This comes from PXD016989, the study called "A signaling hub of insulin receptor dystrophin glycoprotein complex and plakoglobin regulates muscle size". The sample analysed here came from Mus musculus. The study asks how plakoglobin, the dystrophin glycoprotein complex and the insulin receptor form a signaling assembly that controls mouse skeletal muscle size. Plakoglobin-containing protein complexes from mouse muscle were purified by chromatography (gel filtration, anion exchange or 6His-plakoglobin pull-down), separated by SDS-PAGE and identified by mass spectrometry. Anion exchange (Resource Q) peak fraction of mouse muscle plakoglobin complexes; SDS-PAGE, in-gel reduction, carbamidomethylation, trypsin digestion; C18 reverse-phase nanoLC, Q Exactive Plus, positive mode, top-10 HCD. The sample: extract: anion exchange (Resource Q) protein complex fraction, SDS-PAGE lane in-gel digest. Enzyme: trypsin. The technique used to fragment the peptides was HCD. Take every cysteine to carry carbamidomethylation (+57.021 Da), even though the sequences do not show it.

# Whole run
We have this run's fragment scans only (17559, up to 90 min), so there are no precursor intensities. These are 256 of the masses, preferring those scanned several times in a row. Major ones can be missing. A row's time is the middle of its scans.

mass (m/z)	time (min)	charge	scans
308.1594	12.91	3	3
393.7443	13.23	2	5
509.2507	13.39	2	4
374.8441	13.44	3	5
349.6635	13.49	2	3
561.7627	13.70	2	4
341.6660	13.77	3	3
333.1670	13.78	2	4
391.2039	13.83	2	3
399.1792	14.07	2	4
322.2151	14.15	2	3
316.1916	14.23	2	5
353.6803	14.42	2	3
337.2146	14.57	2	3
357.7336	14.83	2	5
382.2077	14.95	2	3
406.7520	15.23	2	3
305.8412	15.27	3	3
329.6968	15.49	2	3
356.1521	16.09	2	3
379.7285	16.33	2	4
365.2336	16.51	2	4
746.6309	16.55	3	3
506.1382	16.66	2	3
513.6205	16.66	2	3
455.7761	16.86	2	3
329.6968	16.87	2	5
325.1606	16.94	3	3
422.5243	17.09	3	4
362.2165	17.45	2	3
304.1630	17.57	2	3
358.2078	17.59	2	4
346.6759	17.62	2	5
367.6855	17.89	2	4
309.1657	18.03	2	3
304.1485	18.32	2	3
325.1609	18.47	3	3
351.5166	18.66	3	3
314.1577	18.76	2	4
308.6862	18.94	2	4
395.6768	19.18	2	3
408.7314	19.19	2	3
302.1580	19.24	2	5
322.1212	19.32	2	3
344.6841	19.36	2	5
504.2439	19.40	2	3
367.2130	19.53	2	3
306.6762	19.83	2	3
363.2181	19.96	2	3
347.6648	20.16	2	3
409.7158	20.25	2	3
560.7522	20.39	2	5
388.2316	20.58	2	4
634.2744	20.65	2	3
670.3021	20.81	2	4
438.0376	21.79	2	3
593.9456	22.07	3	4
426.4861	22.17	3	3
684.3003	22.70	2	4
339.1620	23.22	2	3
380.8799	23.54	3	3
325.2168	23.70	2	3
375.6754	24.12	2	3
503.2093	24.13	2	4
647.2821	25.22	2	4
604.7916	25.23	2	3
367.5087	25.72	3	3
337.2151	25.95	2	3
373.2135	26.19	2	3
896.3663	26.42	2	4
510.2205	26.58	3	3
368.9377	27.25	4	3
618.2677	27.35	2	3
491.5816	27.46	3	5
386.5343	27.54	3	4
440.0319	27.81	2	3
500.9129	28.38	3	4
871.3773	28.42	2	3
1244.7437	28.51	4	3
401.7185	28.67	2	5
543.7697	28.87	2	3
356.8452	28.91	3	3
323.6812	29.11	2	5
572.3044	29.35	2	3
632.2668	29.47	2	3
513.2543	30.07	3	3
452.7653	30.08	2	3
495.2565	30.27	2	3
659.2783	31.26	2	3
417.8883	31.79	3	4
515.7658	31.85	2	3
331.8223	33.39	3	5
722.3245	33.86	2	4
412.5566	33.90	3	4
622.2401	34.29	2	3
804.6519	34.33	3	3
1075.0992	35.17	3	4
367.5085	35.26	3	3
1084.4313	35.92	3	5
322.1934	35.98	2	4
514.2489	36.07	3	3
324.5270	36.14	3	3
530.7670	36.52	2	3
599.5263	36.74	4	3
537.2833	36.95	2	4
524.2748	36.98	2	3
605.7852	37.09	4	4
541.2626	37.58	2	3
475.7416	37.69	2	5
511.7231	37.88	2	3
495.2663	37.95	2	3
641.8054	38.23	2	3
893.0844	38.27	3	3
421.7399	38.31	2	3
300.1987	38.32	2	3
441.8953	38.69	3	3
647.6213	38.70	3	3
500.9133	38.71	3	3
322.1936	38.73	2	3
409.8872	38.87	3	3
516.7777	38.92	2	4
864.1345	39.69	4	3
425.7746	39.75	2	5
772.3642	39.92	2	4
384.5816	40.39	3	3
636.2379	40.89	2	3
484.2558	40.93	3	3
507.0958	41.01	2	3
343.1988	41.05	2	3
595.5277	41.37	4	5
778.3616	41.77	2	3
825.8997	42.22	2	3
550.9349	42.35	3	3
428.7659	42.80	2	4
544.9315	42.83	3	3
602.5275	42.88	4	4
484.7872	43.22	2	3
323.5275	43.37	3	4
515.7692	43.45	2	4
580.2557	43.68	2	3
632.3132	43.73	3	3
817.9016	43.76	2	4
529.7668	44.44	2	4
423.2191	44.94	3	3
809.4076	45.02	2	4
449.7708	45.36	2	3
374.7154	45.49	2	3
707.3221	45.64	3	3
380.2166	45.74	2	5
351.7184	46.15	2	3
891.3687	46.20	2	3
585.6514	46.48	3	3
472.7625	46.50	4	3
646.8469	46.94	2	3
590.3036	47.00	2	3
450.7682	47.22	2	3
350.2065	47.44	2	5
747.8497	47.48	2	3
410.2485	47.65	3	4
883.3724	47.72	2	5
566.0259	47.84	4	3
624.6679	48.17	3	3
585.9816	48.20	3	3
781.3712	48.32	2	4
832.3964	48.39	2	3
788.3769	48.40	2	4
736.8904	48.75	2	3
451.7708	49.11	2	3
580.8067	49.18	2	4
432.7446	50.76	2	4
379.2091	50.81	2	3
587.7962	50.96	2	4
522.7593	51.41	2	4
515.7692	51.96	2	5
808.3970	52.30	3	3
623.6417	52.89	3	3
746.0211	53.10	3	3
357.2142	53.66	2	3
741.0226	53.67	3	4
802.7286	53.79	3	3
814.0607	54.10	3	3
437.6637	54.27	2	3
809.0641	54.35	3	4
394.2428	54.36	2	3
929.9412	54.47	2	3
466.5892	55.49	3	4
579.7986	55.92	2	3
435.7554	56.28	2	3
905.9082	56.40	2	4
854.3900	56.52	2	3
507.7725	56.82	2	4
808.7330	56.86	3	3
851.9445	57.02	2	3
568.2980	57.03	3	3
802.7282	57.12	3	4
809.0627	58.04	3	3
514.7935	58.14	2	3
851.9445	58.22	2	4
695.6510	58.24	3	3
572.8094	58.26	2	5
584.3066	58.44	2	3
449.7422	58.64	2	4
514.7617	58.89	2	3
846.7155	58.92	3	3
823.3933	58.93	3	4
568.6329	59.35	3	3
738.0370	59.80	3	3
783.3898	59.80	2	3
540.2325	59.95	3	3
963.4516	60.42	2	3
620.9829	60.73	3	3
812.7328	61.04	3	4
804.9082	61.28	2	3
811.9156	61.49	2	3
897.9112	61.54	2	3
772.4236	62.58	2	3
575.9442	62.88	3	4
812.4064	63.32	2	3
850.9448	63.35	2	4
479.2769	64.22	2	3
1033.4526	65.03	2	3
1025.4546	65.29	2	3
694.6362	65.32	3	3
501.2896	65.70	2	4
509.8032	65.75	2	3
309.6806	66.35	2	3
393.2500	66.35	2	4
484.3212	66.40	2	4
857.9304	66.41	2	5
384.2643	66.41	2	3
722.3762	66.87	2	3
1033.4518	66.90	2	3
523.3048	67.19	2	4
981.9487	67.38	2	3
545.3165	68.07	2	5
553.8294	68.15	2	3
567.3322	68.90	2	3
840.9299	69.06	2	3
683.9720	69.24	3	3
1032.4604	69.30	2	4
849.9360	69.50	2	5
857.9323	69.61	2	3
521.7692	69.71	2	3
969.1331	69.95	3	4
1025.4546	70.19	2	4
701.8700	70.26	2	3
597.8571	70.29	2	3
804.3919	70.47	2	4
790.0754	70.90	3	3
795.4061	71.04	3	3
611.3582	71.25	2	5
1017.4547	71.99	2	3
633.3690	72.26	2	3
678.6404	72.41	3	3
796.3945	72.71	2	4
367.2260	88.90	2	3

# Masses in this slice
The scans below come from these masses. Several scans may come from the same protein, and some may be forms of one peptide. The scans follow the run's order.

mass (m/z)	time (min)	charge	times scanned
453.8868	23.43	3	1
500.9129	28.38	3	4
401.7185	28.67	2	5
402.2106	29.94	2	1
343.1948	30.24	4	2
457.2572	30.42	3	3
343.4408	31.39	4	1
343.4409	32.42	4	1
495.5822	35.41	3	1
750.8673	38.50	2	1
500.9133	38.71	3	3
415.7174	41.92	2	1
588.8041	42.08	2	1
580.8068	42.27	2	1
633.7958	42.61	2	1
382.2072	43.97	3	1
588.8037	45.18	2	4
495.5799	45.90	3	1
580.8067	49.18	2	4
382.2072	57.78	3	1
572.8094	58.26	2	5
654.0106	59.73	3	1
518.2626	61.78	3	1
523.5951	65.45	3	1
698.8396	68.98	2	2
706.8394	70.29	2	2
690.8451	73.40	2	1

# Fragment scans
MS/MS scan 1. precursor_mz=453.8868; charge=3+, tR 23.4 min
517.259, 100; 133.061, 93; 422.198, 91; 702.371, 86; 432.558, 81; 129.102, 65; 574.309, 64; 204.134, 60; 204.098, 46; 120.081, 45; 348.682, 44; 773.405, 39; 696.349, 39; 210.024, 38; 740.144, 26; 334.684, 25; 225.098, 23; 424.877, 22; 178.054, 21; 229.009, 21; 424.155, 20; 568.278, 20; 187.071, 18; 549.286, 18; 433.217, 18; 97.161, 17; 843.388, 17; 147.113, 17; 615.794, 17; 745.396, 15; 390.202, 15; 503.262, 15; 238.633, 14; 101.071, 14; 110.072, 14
Hits:
#1 SHRPAFM[+15.9949]PSEGK	99%
Identified fragments: imm(H) 110.072, imm(F) 120.081, y1-H2O 129.102, y1 147.113, y2 204.134, b2 225.098, b6^2 348.682, b7^2 422.198, y11^3 424.877, y5 517.259, b5 549.286, y10^2 568.278, b6 696.349, b7 843.388

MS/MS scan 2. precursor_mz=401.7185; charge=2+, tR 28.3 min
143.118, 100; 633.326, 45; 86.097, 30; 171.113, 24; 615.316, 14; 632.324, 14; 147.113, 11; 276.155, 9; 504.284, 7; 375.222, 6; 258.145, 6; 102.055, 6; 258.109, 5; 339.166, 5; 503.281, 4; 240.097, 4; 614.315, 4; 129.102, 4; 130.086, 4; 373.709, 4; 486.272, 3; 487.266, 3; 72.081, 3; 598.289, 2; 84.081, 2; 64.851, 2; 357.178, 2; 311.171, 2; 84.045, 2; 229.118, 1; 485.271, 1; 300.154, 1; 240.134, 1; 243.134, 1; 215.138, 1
Hits:
#1 GLEQVEK	98%
Identified fragments: imm(V) 72.081, imm(E-H2O) 84.045, imm(K-NH3) 84.081, imm(L/I) 86.097, imm(E) 102.055, y1-H2O 129.102, y1-NH3 130.086, a2 143.118, y1 147.113, b2 171.113, internal LE-CO 215.138, internal VE 229.118, internal EQ-H2O 240.097, internal LE 243.134, internal EQ 258.109, y2-H2O 258.145, y2 276.155, b3 300.154, internal EQV-H2O 339.166, internal EQV 357.178, y3 375.222, y4-H2O 485.271, y4 503.281, y5-H2O 614.315, y5 632.324

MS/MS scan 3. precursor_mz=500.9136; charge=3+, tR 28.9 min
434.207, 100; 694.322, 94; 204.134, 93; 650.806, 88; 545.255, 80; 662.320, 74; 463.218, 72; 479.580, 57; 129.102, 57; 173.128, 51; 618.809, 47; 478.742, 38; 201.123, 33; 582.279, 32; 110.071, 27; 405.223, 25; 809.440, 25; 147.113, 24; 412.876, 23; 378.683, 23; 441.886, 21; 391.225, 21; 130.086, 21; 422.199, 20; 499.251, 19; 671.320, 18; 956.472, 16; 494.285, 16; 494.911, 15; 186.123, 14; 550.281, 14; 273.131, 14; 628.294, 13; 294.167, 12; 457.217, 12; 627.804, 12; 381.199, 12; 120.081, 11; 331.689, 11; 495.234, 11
Hits:
#1 LSHRPAFM[+15.9949]PS[+27.9949]EGK	85%
#2 something unlisted	15%
Identified fragments: imm(H) 110.071, imm(F) 120.081, y1-H2O 129.102, y1-NH3 130.086, y1 147.113, a2 173.128, y2-H2O 186.123, b2 201.123, y2 204.134, y5^2 273.131, internal HR 294.167, b6^2 331.689, internal SHR 381.199, b7^2 405.223, y11^3 434.207, y12^3 463.218, b8^2 478.742, prec-CH4SO^3 479.580, b4 494.285, prec-H2O^3 494.911, prec-NH3^3 495.234, y5 545.255, y10-CH4SO^2 550.281, y10^2 582.279, y11-CH4SO^2 618.809, y6-CH4SO 628.294, y11^2 650.806, y12-CH4SO^2 662.320, y12^2 694.322, b7 809.440, b8 956.472

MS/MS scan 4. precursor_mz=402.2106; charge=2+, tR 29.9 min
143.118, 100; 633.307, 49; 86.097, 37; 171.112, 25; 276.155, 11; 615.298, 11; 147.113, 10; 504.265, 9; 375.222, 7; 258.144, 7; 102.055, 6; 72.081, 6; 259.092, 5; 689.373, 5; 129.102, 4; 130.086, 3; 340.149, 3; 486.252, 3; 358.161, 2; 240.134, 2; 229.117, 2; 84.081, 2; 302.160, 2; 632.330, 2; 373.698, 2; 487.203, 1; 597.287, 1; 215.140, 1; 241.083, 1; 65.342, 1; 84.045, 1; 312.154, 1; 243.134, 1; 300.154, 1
Relative to scan 2, the neutral mass is about 0.98 Da heavier. Shared peaks include that scan's b2, b3, y1, y2 and y3. Moved by the same mass: scan 2's y4 to 504.265, y5 to 633.307.
Hits:
#1 GLEQ[+0.9840]VEK	99%
Identified fragments: imm(V) 72.081, imm(E-H2O) 84.045, imm(K-NH3) 84.081, imm(L/I) 86.097, imm(E) 102.055, y1-H2O 129.102, y1-NH3 130.086, a2 143.118, y1 147.113, b2 171.112, internal LE-CO 215.140, internal Q[+0.9840]V 229.117, internal EQ[+0.9840]-H2O 241.083, internal LE 243.134, y2-H2O 258.144, internal EQ[+0.9840] 259.092, y2 276.155, b3 300.154, internal EQ[+0.9840]V-H2O 340.149, internal EQ[+0.9840]V 358.161, y6^2 373.698, y3 375.222, y4-H2O 486.252, internal EQ[+0.9840]VE 487.203, y4 504.265, y5-H2O 615.298, y5 633.307

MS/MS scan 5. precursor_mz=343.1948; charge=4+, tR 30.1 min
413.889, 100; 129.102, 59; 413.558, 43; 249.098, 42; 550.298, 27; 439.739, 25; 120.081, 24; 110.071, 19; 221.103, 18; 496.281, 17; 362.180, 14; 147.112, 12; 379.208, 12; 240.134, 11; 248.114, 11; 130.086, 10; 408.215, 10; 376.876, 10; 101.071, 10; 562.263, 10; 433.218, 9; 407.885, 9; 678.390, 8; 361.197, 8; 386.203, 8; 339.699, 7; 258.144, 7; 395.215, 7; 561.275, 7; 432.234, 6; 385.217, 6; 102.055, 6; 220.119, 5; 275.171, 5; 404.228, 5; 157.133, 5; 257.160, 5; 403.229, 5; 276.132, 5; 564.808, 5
Hits:
#1 LQHLAEKFQQK	99%
Identified fragments: imm(Q) 101.071, imm(E) 102.055, imm(H) 110.071, imm(F) 120.081, y1-H2O 129.102, y1-NH3 130.086, y1 147.112, y2-H2O 257.160, y2-NH3 258.144, y2 275.171, y5^2 339.699, b3-H2O 361.197, b3-NH3 362.180, y9^3 376.876, b3 379.208, y3-H2O 385.217, y3-NH3 386.203, y6-H2O^2 395.215, y3 403.229, internal KFQ 404.228, y7^2 439.739, y8^2 496.281, y4 550.298, y9^2 564.808, y5 678.390

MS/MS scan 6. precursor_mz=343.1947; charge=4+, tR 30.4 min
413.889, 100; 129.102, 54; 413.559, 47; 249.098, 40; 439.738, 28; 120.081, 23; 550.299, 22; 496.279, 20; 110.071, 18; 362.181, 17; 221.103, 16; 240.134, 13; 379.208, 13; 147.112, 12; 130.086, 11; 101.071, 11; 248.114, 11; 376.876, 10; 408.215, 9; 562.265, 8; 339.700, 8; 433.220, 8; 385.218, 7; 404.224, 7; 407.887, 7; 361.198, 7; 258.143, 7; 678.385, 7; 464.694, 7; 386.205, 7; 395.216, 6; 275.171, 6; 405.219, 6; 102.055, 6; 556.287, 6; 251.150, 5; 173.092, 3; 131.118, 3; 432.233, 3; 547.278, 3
The same precursor as scan 5 and at about the same time. Shared peaks include that scan's y1, y2, y4, y5, y5^2, y7^2, y8^2 and y9^3.
Hits:
#1 LQHLAEKFQQK	99%
Identified fragments: imm(Q) 101.071, imm(E) 102.055, imm(H) 110.071, imm(F) 120.081, y1-H2O 129.102, y1-NH3 130.086, y1 147.112, y2-NH3 258.143, y2 275.171, y5^2 339.700, b3-H2O 361.198, b3-NH3 362.181, y9^3 376.876, b3 379.208, y3-H2O 385.218, y3-NH3 386.205, y6-H2O^2 395.216, y6^2 404.224, y7^2 439.738, y8^2 496.279, y4 550.299, y5 678.385

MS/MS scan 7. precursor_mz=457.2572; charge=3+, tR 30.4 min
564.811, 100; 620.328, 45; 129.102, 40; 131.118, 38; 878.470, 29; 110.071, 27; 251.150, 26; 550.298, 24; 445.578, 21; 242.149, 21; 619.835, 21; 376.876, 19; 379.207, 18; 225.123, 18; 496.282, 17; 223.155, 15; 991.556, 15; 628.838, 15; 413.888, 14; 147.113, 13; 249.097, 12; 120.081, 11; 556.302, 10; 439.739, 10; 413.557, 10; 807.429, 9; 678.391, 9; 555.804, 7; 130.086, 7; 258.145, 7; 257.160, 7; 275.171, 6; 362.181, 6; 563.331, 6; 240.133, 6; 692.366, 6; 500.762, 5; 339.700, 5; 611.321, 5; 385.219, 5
The same neutral mass as scan 6, at another charge and at about the same time. The peaks in common include that scan's y1, y2, y4, y5, y5^2, y7^2, y8^2 and y9^3.
Hits:
#1 LQHLAEKFQQK	99%
Identified fragments: imm(H) 110.071, imm(F) 120.081, y1-H2O 129.102, y1-NH3 130.086, y1 147.113, internal HL-CO 223.155, b2-NH3 225.123, b2 242.149, internal HL 251.150, y2-H2O 257.160, y2-NH3 258.145, y2 275.171, y5^2 339.700, b3-NH3 362.181, y9^3 376.876, b3 379.207, y3-H2O 385.219, y7^2 439.739, y8^2 496.282, y4 550.298, y9-H2O^2 555.804, y9-NH3^2 556.302, b5 563.331, y9^2 564.811, y10-H2O^2 619.835, y10-NH3^2 620.328, y10^2 628.838, y5 678.391, b6 692.366, y6 807.429, y7 878.470, y8 991.556

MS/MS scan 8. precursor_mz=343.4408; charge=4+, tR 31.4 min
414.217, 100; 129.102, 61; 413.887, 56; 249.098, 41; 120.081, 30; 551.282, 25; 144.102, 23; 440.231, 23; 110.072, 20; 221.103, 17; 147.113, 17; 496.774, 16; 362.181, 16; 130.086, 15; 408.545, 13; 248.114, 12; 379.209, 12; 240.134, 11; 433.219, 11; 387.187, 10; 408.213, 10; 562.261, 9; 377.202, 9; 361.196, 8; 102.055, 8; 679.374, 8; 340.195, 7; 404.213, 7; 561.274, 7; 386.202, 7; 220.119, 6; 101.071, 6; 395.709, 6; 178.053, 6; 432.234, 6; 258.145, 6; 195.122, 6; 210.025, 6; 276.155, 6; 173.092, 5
Against scan 5, the neutral mass is about 0.98 Da heavier. Shared peaks include that scan's b3 and y1. Shifted by that mass, divided by the ion's charge: scan 5's y2 to 276.155, y3 to 404.213, y4 to 551.282, y5 to 679.374, y5^2 to 340.195.
Hits:
#1 LQHLAEKFQQ[+0.9840]K	98%
Identified fragments: imm(Q) 101.071, imm(E) 102.055, imm(H) 110.072, imm(F) 120.081, y1-H2O 129.102, y1-NH3 130.086, y1 147.113, y2-H2O 258.145, y2 276.155, y5^2 340.195, b3-H2O 361.196, b3-NH3 362.181, y9^3 377.202, b3 379.209, y3-H2O 386.202, y3-NH3 387.187, y6-H2O^2 395.709, y3 404.213, y7^2 440.231, y8^2 496.774, y4 551.282, y5 679.374

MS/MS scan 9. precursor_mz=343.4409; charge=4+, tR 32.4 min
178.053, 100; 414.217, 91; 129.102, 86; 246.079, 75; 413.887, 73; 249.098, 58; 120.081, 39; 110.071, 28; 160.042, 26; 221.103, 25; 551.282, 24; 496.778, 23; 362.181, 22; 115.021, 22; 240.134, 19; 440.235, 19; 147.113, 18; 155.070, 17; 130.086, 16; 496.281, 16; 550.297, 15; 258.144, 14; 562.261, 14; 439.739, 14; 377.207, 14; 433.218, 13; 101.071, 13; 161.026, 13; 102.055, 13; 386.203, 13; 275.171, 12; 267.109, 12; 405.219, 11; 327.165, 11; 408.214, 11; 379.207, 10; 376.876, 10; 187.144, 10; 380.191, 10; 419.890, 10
Relative to scan 5, the neutral mass is about 0.98 Da heavier. Recurring here: that scan's y1, y2, y4, y7^2, y8^2 and y9^3. Shifted by that mass: scan 5's b3 to 380.191.
Hits:
#1 LQ[+0.9840]HLAEKFQQK	75%
#2 LQHLAEKFQ[+0.9840]QK	15%
Identified fragments for the leading candidate: imm(Q) 101.071, imm(E) 102.055, imm(H) 110.071, imm(F) 120.081, y1-H2O 129.102, y1-NH3 130.086, y1 147.113, y2-NH3 258.144, y2 275.171, b3-H2O 362.181, y9^3 376.876, y9^3 iso1 377.207, b3 380.191, y3-NH3 386.203, y10^3 419.890, y7^2 439.739, y8^2 496.281, y4 550.297

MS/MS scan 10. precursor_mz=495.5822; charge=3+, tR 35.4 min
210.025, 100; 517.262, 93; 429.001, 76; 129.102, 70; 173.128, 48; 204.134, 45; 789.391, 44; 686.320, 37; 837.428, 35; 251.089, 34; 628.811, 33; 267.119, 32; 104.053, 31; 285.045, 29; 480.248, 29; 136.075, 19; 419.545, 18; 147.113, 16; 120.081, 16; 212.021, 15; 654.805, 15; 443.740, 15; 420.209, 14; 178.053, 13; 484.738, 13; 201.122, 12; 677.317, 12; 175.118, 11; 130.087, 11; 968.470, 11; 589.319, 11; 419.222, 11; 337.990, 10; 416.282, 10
Against scan 3, this peptide measures about 15.99 Da lighter. The peaks in common include that scan's y1 and y2. Shifted by that mass, divided by the ion's charge: scan 3's y12^2 to 686.320.
Hits:
#1 LS[+27.9949]HRPAFMPSEGK	85%
#2 something unlisted	15%
Identified fragments: imm(M) 104.053, imm(F) 120.081, y1-H2O 129.102, y1-NH3 130.087, y1 147.113, a2 201.122, y2 204.134, b7^2 419.222, y11^3 419.545, y4 420.209, b8^2 484.738, y5 517.262, y11^2 628.811, y12-H2O^2 677.317, y12^2 686.320, b7 837.428, b8 968.470

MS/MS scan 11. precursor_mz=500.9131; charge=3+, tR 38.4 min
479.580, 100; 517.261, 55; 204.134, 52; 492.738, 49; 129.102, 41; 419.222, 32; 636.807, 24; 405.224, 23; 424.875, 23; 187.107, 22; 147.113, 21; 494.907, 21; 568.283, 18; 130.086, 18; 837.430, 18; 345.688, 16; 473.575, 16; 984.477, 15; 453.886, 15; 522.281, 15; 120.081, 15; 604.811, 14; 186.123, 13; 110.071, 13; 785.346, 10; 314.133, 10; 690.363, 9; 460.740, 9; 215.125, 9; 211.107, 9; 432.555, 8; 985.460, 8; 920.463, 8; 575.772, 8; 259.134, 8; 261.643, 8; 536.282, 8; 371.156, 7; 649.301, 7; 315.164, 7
Compared with scan 10, this peptide measures about 15.99 Da heavier. The peaks in common include scan 10's b7, b7^2, y1, y2 and y5. Shifted by that mass, divided by the ion's charge: scan 10's b8 to 984.477, b8^2 to 492.738, y11^2 to 636.807, y11^3 to 424.875.
Hits:
#1 [+27.9949]-LSHRPAFM[+15.9949]PSEGK	80%
#2 LS[+27.9949]HRPAFM[+15.9949]PSEGK	10%
Identified fragments for the leading candidate: imm(H) 110.071, imm(F) 120.081, y1-H2O 129.102, y1-NH3 130.086, y1 147.113, y2-H2O 186.123, y2-NH3 187.107, y2 204.134, b2-H2O 211.107, y5^2 259.134, b4^2 261.643, internal PSE 314.133, y3-H2O 315.164, b6^2 345.688, internal PSEG 371.156, b7^2 419.222, y11^3 424.875, y12^3 453.886, prec-CH4SO^3 479.580, b8^2 492.738, prec-H2O^3 494.907, y5 517.261, b4 522.281, y10-CH4SO^2 536.282, y10^2 568.283, b10-H2O^2 575.772, y11-CH4SO^2 604.811, y11^2 636.807, b11^2 649.301, b6 690.363, b7 837.430, b8 984.477

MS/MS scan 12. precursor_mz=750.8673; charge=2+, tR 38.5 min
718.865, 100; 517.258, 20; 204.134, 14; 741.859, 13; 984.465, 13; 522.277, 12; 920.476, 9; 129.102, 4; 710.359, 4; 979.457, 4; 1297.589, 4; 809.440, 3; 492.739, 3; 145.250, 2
Hits:
#1 [+27.9949]-LSHRPAFM[+15.9949]PSEGK	30%
#2 LS[+27.9949]HRPAFM[+15.9949]PSEGK	5%
#3 something unlisted	65%
Identified fragments for the leading candidate: y1-H2O 129.102, y2 204.134, b8^2 492.739, y5 517.258, b4 522.277, prec-CH4SO^2 718.865, prec-H2O^2 741.859, b8-CH4SO 920.476, y9 979.457, b8 984.465, b11 1297.589

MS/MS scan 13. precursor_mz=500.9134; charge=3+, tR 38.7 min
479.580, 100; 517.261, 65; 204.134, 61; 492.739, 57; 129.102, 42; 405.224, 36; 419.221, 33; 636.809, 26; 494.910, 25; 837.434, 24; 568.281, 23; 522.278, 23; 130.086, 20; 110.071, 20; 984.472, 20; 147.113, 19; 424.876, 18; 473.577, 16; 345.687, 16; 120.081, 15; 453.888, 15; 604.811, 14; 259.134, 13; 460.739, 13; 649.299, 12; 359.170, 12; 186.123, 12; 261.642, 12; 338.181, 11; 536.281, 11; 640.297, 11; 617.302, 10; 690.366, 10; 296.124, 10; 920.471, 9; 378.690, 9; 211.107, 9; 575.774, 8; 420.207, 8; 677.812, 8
Compared with scan 10, this peptide measures about 15.99 Da heavier. The peaks in common include that scan's b7, b7^2, y1, y2, y4 and y5. Shifted by that mass, divided by the ion's charge: that scan's b8 to 984.472, b8^2 to 492.739, y11^2 to 636.809, y11^3 to 424.876.
Hits:
#1 [+27.9949]-LSHRPAFM[+15.9949]PSEGK	75%
#2 LS[+27.9949]HRPAFM[+15.9949]PSEGK	10%
Identified fragments for the leading candidate: imm(H) 110.071, imm(F) 120.081, y1-H2O 129.102, y1-NH3 130.086, y1 147.113, y2-H2O 186.123, y2 204.134, b2-H2O 211.107, y5^2 259.134, b4^2 261.642, a3 338.181, b6^2 345.687, b7^2 419.221, y4 420.207, y11^3 424.876, y12^3 453.888, prec-CH4SO^3 479.580, b8^2 492.739, prec-H2O^3 494.910, y5 517.261, b4 522.278, y10-CH4SO^2 536.281, y10^2 568.281, b10-H2O^2 575.774, y11-CH4SO^2 604.811, y11^2 636.809, b11-H2O^2 640.297, b11^2 649.299, b12^2 677.812, b6 690.366, b7 837.434, b8-CH4SO 920.471, b8 984.472

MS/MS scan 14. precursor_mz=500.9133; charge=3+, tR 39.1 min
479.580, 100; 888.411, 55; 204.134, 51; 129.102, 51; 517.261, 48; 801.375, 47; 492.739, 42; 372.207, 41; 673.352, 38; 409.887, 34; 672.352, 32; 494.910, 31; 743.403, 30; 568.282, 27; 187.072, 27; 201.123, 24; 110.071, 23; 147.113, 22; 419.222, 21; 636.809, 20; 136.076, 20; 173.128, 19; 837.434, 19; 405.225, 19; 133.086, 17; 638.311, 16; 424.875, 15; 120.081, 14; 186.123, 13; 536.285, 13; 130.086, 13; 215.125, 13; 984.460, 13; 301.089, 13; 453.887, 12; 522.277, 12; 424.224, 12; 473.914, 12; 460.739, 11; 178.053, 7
Compared with scan 10, this peptide measures about 15.99 Da heavier. Shared peaks include that scan's b7, b7^2, y1, y2 and y5. Shifted by that mass, divided by the ion's charge: scan 10's b8 to 984.460, b8^2 to 492.739, y11^2 to 636.809, y11^3 to 424.875.
Hits:
#1 LS[+27.9949]HRPAFM[+15.9949]PSEGK	50%
#2 [+27.9949]-LSHRPAFM[+15.9949]PSEGK	35%
#3 something unlisted	15%
Identified fragments for the leading candidate: imm(H) 110.071, imm(F) 120.081, y1-H2O 129.102, y1-NH3 130.086, y1 147.113, y2-H2O 186.123, internal EG 187.072, a2 201.123, y2 204.134, b7^2 419.222, y11^3 424.875, prec-CH4SO^3 479.580, b8^2 492.739, prec-H2O^3 494.910, y5 517.261, b4 522.277, y10-CH4SO^2 536.285, y10^2 568.282, y11^2 636.809, b6-H2O 672.352, b7 837.434, b8 984.460

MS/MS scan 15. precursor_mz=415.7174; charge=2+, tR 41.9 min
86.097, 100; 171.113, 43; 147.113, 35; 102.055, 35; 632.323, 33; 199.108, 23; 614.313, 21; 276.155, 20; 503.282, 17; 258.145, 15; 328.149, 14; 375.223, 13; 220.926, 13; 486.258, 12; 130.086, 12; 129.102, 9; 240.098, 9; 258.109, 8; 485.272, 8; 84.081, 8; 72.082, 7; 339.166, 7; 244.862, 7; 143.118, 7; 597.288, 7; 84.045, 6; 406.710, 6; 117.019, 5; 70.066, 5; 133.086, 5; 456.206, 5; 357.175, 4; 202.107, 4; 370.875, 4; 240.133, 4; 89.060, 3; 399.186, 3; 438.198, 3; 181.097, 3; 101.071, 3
Against scan 2, this peptide measures about 28.00 Da heavier. Shared peaks include that scan's y1, y2, y3, y4 and y5. Moved by the same mass: that scan's b2 to 199.108, b3 to 328.149.
Hits:
#1 [+27.9949]-GLEQVEK	90%
Identified fragments: imm(V) 72.082, imm(E-H2O) 84.045, imm(K-NH3) 84.081, imm(L/I) 86.097, imm(Q) 101.071, imm(E) 102.055, y1-H2O 129.102, y1-NH3 130.086, y1 147.113, a2 171.113, b2-H2O 181.097, b2 199.108, internal EQ-H2O 240.098, internal EQ 258.109, y2-H2O 258.145, y2 276.155, b3 328.149, internal EQV-H2O 339.166, internal EQV 357.175, y3 375.223, prec-H2O^2 406.710, b4-H2O 438.198, b4 456.206, y4-H2O 485.272, y4-NH3 486.258, y4 503.282, y5-H2O 614.313, y5 632.323

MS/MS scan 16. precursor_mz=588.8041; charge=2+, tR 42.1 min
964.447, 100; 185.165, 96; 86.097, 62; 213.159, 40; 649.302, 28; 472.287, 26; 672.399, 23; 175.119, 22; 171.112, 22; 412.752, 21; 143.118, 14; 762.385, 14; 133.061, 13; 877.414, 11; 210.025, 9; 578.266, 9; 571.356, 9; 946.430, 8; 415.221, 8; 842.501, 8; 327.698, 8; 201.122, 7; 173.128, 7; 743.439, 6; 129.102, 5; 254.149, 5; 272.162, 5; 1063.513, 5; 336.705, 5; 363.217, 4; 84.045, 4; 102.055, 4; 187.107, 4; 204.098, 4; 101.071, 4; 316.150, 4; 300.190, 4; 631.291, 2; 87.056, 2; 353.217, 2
Hits:
#1 LVSDIANAW[+31.9898]R	85%
#2 something unlisted	15%
Identified fragments: imm(L/I) 86.097, imm(N) 87.056, y1 175.119, a2 185.165, internal VS 187.107, b2 213.159, b3 300.190, internal SDI 316.150, b4 415.221, y4 578.266, y5 649.302, y6 762.385, y7 877.414, y8-H2O 946.430, y8 964.447, y9 1063.513

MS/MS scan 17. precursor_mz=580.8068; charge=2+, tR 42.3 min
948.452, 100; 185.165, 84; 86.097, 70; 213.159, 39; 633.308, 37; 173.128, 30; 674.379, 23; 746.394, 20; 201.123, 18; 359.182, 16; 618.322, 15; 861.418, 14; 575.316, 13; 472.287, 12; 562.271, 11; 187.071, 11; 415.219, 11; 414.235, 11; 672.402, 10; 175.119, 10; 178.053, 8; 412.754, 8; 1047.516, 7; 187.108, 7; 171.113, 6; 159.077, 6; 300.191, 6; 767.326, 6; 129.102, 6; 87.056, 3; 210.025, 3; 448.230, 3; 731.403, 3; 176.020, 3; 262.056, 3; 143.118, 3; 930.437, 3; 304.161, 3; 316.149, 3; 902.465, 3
Compared with scan 16, the neutral mass is about 15.99 Da lighter. Shared peaks include that scan's b2, b3, b4 and y1. Shifted by that mass: that scan's y4 to 562.271, y5 to 633.308, y6 to 746.394, y7 to 861.418, y8 to 948.452.
Hits:
#1 LVSDIANAW[+15.9949]R	75%
#2 something unlisted	25%
Identified fragments: imm(L/I) 86.097, imm(N) 87.056, y1 175.119, a2 185.165, internal VS 187.108, b2 213.159, b3 300.191, internal SDI 316.149, y2-H2O 359.182, b4 415.219, y3 448.230, y4 562.271, y5 633.308, y6 746.394, y7 861.418, y8-H2O 930.437, y8 948.452, y9 1047.516

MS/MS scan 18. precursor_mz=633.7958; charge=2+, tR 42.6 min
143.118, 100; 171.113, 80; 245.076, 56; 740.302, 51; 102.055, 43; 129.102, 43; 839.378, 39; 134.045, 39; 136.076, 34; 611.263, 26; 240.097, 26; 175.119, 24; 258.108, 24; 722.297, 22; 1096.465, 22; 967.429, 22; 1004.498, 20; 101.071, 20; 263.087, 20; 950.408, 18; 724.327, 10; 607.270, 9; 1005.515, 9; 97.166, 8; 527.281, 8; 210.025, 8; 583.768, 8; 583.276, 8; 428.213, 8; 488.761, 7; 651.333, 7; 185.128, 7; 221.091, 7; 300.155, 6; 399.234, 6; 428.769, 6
Compared with scan 2, the neutral mass is about 464.15 Da heavier. Recurring here: scan 2's b2 and b3. Moved by the same mass: that scan's y1 to 611.263 (y5 here), y2 to 740.302 (y6 here), y3 to 839.378 (y7 here), y4 to 967.429 (y8 here), y5 to 1096.465 (y9 here).
Hits:
#1 GLEQVEKGYED	99%
Identified fragments: imm(Q) 101.071, imm(E) 102.055, y1 134.045, imm(Y) 136.076, a2 143.118, b2 171.113, internal GY 221.091, internal EQ-H2O 240.097, y2-H2O 245.076, internal EQ 258.108, y2 263.087, b3 300.155, b4 428.213, b5 527.281, y5 611.263, y6-H2O 722.297, y6 740.302, y7 839.378, y8-NH3 950.408, y8 967.429, b9 1004.498, y9 1096.465

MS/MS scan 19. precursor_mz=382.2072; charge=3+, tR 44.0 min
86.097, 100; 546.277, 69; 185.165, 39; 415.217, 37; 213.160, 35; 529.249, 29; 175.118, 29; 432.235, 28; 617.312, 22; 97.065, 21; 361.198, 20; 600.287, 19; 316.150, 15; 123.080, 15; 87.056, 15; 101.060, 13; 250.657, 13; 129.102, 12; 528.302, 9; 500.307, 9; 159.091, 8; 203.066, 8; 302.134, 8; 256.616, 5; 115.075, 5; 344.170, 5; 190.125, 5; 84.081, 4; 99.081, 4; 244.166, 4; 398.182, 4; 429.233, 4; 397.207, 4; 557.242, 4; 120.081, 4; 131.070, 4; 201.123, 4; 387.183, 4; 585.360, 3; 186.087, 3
Relative to scan 16, the neutral mass is about 31.99 Da lighter. The peaks in common include that scan's b2, b4 and y1. Shifted by that mass: scan 16's y4 to 546.277, y5 to 617.312.
Hits:
#1 LVSDIANAWR	99%
Identified fragments: imm(L/I) 86.097, imm(N) 87.056, imm(W) 159.091, y1 175.118, a2 185.165, internal AN 186.087, internal SD 203.066, b2 213.160, internal VSD 302.134, internal SDI 316.150, y2-NH3 344.170, y2 361.198, b4-H2O 397.207, b4 415.217, y3 432.235, a5 500.307, b5 528.302, y4-NH3 529.249, y4 546.277, y5-NH3 600.287, y5 617.312

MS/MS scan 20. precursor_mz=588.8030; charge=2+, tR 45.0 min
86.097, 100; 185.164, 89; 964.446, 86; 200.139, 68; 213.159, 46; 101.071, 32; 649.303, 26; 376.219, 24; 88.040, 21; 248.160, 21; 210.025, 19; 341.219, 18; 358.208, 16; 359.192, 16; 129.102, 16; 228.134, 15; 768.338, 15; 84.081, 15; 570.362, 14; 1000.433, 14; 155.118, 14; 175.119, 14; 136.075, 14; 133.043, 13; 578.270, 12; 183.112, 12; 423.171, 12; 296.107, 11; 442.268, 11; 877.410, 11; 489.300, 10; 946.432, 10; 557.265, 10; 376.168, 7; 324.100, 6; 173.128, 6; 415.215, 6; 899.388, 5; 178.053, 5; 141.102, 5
Same precursor as scan 16, but 3 min later. Recurring here: that scan's b2, b4, y1, y4, y5, y7 and y8.
Hits:
#1 LVSDIANAW[+31.9898]R	90%
Identified fragments: imm(L/I) 86.097, imm(D) 88.040, y1 175.119, a2 185.164, b2 213.159, b4 415.215, y4 578.270, y5 649.303, y7 877.410, y8-H2O 946.432, y8 964.446

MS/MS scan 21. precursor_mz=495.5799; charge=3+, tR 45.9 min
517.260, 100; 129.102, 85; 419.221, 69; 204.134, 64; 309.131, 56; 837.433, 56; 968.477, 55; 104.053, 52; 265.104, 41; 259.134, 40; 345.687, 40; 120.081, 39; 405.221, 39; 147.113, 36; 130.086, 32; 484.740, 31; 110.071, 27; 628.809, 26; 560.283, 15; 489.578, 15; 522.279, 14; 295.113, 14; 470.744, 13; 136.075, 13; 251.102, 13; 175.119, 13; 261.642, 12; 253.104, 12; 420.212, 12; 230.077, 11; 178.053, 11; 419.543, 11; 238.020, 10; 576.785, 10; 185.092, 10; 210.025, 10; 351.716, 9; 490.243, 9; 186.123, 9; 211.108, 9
Same precursor as scan 10, but 10 min later. A modification may sit on another residue here, which would move the fragments between the two sites. Recurring here: that scan's b8, b8^2, y1, y2, y4, y5, y11^2 and y11^3.
Hits:
#1 [+27.9949]-LSHRPAFMPSEGK	60%
#2 LS[+27.9949]HRPAFMPSEGK	25%
Identified fragments for the leading candidate: imm(M) 104.053, imm(H) 110.071, imm(F) 120.081, y1-H2O 129.102, y1-NH3 130.086, y1 147.113, internal PS 185.092, y2-H2O 186.123, y2 204.134, b2-H2O 211.108, y5^2 259.134, b4^2 261.642, b6^2 345.687, b7^2 419.221, y11^3 419.543, y4 420.212, b8^2 484.740, prec-H2O^3 489.578, y5 517.260, b4 522.279, y10^2 560.283, b10^2 576.785, y11^2 628.809, b7 837.433, b8 968.477

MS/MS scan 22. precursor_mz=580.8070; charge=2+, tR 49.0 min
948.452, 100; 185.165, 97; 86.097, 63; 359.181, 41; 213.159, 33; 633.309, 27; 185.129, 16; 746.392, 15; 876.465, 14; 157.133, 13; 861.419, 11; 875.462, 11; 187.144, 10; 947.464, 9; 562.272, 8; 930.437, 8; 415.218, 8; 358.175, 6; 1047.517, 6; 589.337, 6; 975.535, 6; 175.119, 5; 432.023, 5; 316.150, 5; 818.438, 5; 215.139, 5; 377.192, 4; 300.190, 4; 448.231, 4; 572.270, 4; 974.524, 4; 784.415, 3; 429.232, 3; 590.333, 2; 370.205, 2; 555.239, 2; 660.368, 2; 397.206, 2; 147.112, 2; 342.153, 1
Against scan 19, this peptide measures about 16.00 Da heavier. Recurring here: scan 19's b2, b4 and y1. Shifted by that mass: that scan's y2 to 377.192, y3 to 448.231, y4 to 562.272, y5 to 633.309.
Hits:
#1 LVSDIANAW[+15.9949]R	90%
Identified fragments: imm(L/I) 86.097, internal IA-CO 157.133, y1 175.119, internal IA 185.129, a2 185.165, b2 213.159, b3 300.190, internal SDI 316.150, y2-H2O 359.181, internal IANA 370.205, y2 377.192, b4-H2O 397.206, b4 415.218, y3 448.231, y4 562.272, y5 633.309, y6 746.392, b8 784.415, y7 861.419, y8-H2O 930.437, y8 948.452, y9 1047.517

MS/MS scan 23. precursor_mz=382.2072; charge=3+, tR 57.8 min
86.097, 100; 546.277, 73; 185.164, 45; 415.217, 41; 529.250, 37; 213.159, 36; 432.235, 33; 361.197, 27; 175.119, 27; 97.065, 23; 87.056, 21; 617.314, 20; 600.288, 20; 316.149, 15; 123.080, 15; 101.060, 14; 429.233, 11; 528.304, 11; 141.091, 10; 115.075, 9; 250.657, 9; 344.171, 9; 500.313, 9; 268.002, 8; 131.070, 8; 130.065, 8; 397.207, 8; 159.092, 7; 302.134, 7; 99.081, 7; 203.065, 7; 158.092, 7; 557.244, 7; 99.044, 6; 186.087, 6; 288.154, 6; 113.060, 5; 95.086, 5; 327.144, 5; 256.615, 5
The same precursor as scan 19, but 14 min later. The peaks in common include scan 19's b2, b4, b5, y1, y2, y3, y4 and y5.
Hits:
#1 LVSDIANAWR	99%
Identified fragments: imm(L/I) 86.097, imm(N) 87.056, y1-NH3 158.092, imm(W) 159.092, y1 175.119, a2 185.164, internal AN 186.087, internal SD 203.065, b2 213.159, internal VSD 302.134, internal SDI 316.149, y2-NH3 344.171, y2 361.197, b4-H2O 397.207, b4 415.217, y3 432.235, b5 528.304, y4-NH3 529.250, y4 546.277, y5-NH3 600.288, y5 617.314

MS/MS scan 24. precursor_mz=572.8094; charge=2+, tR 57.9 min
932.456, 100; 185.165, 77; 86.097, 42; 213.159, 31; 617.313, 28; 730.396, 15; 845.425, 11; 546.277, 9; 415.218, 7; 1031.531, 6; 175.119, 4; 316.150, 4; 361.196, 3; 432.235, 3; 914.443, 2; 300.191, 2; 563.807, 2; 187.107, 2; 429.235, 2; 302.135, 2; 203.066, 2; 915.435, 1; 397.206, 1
The same neutral mass as scan 19, at another charge, but 14 min later. The peaks in common include scan 19's b2, b4, y1, y2, y3, y4 and y5.
Hits:
#1 LVSDIANAWR	99%
Identified fragments: imm(L/I) 86.097, y1 175.119, a2 185.165, internal VS 187.107, internal SD 203.066, b2 213.159, b3 300.191, internal VSD 302.135, internal SDI 316.150, y2 361.196, b4-H2O 397.206, b4 415.218, y3 432.235, y4 546.277, prec-H2O^2 563.807, y5 617.313, y6 730.396, y7 845.425, y8-H2O 914.443, y8-NH3 915.435, y8 932.456, y9 1031.531

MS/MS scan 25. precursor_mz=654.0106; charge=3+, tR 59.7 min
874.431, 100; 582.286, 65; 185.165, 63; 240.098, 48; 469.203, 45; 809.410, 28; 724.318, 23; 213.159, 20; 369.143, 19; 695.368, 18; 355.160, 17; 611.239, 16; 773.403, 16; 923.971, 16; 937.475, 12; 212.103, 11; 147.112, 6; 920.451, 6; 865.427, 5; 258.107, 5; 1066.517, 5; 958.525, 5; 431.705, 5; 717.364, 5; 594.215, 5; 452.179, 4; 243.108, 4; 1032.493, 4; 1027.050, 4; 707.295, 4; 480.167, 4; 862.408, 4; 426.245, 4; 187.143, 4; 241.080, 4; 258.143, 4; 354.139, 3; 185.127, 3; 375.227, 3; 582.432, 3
Hits:
#1 LVSDIANAW[+31.9898]RGLEQVEK	35%
#2 something unlisted	65%
Identified fragments: y1 147.112, internal IA 185.127, a2 185.165, b2 213.159, internal EQ-H2O 240.098, internal EQ 258.107, y2-H2O 258.143, y3 375.227, b7-H2O 695.368, y13^2 773.403, y15-H2O^2 865.427, y15^2 874.431, y16^2 923.971, y8 958.525

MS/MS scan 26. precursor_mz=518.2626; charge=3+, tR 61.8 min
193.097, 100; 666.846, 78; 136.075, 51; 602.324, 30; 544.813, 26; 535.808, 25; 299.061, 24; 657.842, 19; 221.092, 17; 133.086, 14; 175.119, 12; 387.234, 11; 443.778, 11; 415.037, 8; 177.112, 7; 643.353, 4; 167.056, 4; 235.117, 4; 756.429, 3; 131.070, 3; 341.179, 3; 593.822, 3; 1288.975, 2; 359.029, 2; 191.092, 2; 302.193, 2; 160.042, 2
Hits:
#1 GYEDW[+15.9949]LLSEIRR	90%
Identified fragments: imm(Y) 136.075, y1 175.119, a2 193.097, b2 221.092, y6^2 387.234, y7^2 443.778, y8-H2O^2 535.808, y8^2 544.813, y9-NH3^2 593.822, y9^2 602.324, y5-NH3 643.353, y10-H2O^2 657.842, y10^2 666.846, y6-NH3 756.429

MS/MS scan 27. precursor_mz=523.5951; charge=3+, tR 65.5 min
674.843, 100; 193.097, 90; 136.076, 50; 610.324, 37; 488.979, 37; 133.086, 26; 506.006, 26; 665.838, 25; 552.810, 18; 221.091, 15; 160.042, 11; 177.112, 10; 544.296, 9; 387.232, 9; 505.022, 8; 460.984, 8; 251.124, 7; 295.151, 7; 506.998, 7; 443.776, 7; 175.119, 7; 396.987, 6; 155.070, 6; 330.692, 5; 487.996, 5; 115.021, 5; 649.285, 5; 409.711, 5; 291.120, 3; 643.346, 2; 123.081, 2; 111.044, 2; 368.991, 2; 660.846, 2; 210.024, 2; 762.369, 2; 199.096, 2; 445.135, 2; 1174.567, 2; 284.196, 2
Relative to scan 26, the neutral mass is about 16.00 Da heavier. The peaks in common include scan 26's b2, y1, y6^2 and y7^2. Shifted by that mass, divided by the ion's charge: scan 26's y8^2 to 552.810, y9^2 to 610.324, y10^2 to 674.843.
Hits:
#1 GYEDW[+31.9898]LLSEIRR	90%
Identified fragments: imm(Y) 136.076, y1 175.119, a2 193.097, b2 221.091, y5^2 330.692, y6^2 387.232, y7^2 443.776, y8-NH3^2 544.296, y8^2 552.810, y9^2 610.324, y5-NH3 643.346, y10-H2O^2 665.838, y10^2 674.843

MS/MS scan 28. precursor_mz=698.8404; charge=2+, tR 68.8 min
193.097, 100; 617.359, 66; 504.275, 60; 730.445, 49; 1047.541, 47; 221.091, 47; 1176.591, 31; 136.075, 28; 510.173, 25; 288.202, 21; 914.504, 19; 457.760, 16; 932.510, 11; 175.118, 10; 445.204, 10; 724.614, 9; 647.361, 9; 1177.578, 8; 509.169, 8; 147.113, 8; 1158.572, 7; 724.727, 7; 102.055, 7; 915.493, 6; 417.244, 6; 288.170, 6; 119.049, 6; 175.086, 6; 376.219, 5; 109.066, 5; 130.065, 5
Hits:
#1 GYEDW[+15.9949]LLSEIR	90%
Identified fragments: imm(E) 102.055, imm(Y) 136.075, y1 175.118, a2 193.097, b2 221.091, y2 288.202, y3 417.244, y7-H2O^2 457.760, y4 504.275, y5 617.359, y6 730.445, y7-H2O 914.504, y7-NH3 915.493, y7 932.510, y8 1047.541, y9-H2O 1158.572, y9 1176.591

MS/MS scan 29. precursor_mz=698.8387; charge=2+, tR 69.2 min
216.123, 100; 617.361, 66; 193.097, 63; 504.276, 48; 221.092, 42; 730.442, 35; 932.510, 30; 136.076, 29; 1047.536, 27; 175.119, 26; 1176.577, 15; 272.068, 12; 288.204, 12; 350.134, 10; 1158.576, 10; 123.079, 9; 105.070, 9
The same precursor as scan 28 and at about the same time. Recurring here: that scan's y1, y2, y4, y5, y6, y7, y8 and y9.
Hits:
#1 GYEDW[+15.9949]LLSEIR	90%
Identified fragments: imm(Y) 136.076, y1 175.119, a2 193.097, b2 221.092, y2 288.204, b3 350.134, y4 504.276, y5 617.361, y6 730.442, y7 932.510, y8 1047.536, y9-H2O 1158.576, y9 1176.577

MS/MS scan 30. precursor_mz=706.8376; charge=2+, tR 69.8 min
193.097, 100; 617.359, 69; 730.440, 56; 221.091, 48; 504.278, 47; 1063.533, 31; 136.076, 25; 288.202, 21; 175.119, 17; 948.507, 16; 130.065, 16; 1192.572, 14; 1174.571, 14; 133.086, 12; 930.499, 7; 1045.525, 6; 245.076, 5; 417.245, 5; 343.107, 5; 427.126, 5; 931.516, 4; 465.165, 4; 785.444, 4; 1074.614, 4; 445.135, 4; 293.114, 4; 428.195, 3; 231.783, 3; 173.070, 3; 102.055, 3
Against scan 28, this peptide measures about 15.99 Da heavier. The peaks in common include that scan's b2, y1, y2, y3, y4, y5 and y6. Moved by the same mass: that scan's y7 to 948.507, y8 to 1063.533, y9 to 1192.572.
Hits:
#1 GYEDW[+31.9898]LLSEIR	90%
Identified fragments: imm(E) 102.055, imm(Y) 136.076, y1 175.119, a2 193.097, b2 221.091, internal ED 245.076, y2 288.202, internal YE 293.114, y3 417.245, b4 465.165, y4 504.278, y5 617.359, y6 730.440, y7-H2O 930.499, y7 948.507, y8-H2O 1045.525, y8 1063.533, y9-H2O 1174.571, y9 1192.572

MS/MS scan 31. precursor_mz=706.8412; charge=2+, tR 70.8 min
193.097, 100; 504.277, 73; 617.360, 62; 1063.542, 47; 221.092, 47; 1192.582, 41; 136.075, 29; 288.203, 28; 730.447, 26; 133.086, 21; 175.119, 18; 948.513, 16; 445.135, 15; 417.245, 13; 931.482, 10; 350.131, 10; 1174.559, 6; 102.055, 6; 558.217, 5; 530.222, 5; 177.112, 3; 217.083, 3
The same precursor as scan 30. Shared peaks include that scan's y2, y3, y4, y5, y6, y7, y8 and y9.
Hits:
#1 GYEDW[+31.9898]LLSEIR	90%
Identified fragments: imm(E) 102.055, imm(Y) 136.075, y1 175.119, a2 193.097, internal SE 217.083, b2 221.092, y2 288.203, b3 350.131, y3 417.245, y4 504.277, y5 617.360, y6 730.447, y7-NH3 931.482, y7 948.513, y8 1063.542, y9 1192.582

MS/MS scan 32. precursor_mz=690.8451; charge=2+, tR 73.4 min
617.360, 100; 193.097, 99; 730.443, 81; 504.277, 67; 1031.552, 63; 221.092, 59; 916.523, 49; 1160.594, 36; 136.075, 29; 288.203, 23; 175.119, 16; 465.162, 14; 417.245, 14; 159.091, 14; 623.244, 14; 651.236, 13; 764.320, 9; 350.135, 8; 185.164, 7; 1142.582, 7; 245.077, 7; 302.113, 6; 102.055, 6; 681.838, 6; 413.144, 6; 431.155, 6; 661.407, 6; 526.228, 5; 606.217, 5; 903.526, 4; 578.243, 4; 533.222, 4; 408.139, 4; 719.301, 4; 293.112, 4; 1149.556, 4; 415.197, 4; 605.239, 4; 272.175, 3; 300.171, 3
Against scan 29, this peptide measures about 15.99 Da lighter. The peaks in common include scan 29's b2, b3, y1, y2, y4, y5 and y6. Shifted by that mass: scan 29's y7 to 916.523, y8 to 1031.552, y9 to 1160.594.
Hits:
#1 GYEDWLLSEIR	99%
Identified fragments: imm(E) 102.055, imm(Y) 136.075, imm(W) 159.091, y1 175.119, a2 193.097, b2 221.092, internal ED 245.077, internal WL-CO 272.175, y2 288.203, internal YE 293.112, internal WL 300.171, internal DW 302.113, b3 350.135, internal YED 408.139, internal EDW-H2O 413.144, internal DWL 415.197, y3 417.245, internal EDW 431.155, b4 465.162, y4 504.277, y5 617.360, a5 623.244, b5 651.236, prec-H2O^2 681.838, y6 730.443, b6 764.320, y7 916.523, y8 1031.552, y9-H2O 1142.582, y9 1160.594

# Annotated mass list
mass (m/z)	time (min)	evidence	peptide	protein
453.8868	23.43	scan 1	SHRPAFM[+15.9949]PSEGK	Actn3
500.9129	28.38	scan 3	LSHRPAFM[+15.9949]PS[+27.9949]EGK	Actn3
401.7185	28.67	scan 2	GLEQVEK	Actn3
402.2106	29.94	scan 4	GLEQ[+0.9840]VEK	Actn3
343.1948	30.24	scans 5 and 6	LQHLAEKFQQK	Actn3
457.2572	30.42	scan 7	LQHLAEKFQQK	Actn3
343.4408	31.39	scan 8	LQHLAEKFQQ[+0.9840]K	Actn3
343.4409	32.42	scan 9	LQ[+0.9840]HLAEKFQQK (site uncertain)	Actn3
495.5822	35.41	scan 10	LS[+27.9949]HRPAFMPSEGK	Actn3
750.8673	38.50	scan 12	[+27.9949]-LSHRPAFM[+15.9949]PSEGK (only a guess)	Actn3, if the peptide is right
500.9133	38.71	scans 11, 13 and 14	[+27.9949]-LSHRPAFM[+15.9949]PSEGK (site uncertain)	Actn3
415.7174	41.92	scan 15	[+27.9949]-GLEQVEK	Actn3
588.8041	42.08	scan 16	LVSDIANAW[+31.9898]R	Actn3
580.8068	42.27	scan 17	LVSDIANAW[+15.9949]R (uncertain)	Actn3, if the peptide is right
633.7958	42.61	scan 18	GLEQVEKGYED	Actn3
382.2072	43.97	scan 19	LVSDIANAWR	Actn3
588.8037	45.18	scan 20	LVSDIANAW[+31.9898]R	Actn3
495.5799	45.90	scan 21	[+27.9949]-LSHRPAFMPSEGK (site uncertain)	Actn3
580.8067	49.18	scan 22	LVSDIANAW[+15.9949]R	Actn3
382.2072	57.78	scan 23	LVSDIANAWR	Actn3
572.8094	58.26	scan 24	LVSDIANAWR	Actn3
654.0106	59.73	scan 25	LVSDIANAW[+31.9898]RGLEQVEK (only a guess)	Actn3, if the peptide is right
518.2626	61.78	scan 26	GYEDW[+15.9949]LLSEIRR	Actn3
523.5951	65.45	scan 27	GYEDW[+31.9898]LLSEIRR	Actn3
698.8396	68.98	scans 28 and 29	GYEDW[+15.9949]LLSEIR	Actn3
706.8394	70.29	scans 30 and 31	GYEDW[+31.9898]LLSEIR	Actn3
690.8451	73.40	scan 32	GYEDWLLSEIR	Actn3

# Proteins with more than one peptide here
- Scans 1, 2, 3, 4, 5, 6, 7, 8, 9, 10, 11, 13, 14, 15, 16, 18, 19, 20, 21, 22, 23, 24, 26, 27, 28, 29, 30, 31 and 32: 8 peptides of Alpha-actinin-3 (Actn3, O88990). These scans cover residues 360-401 and 405-415 of its 900 residues. Scans 12, 17 and 25 may belong here too.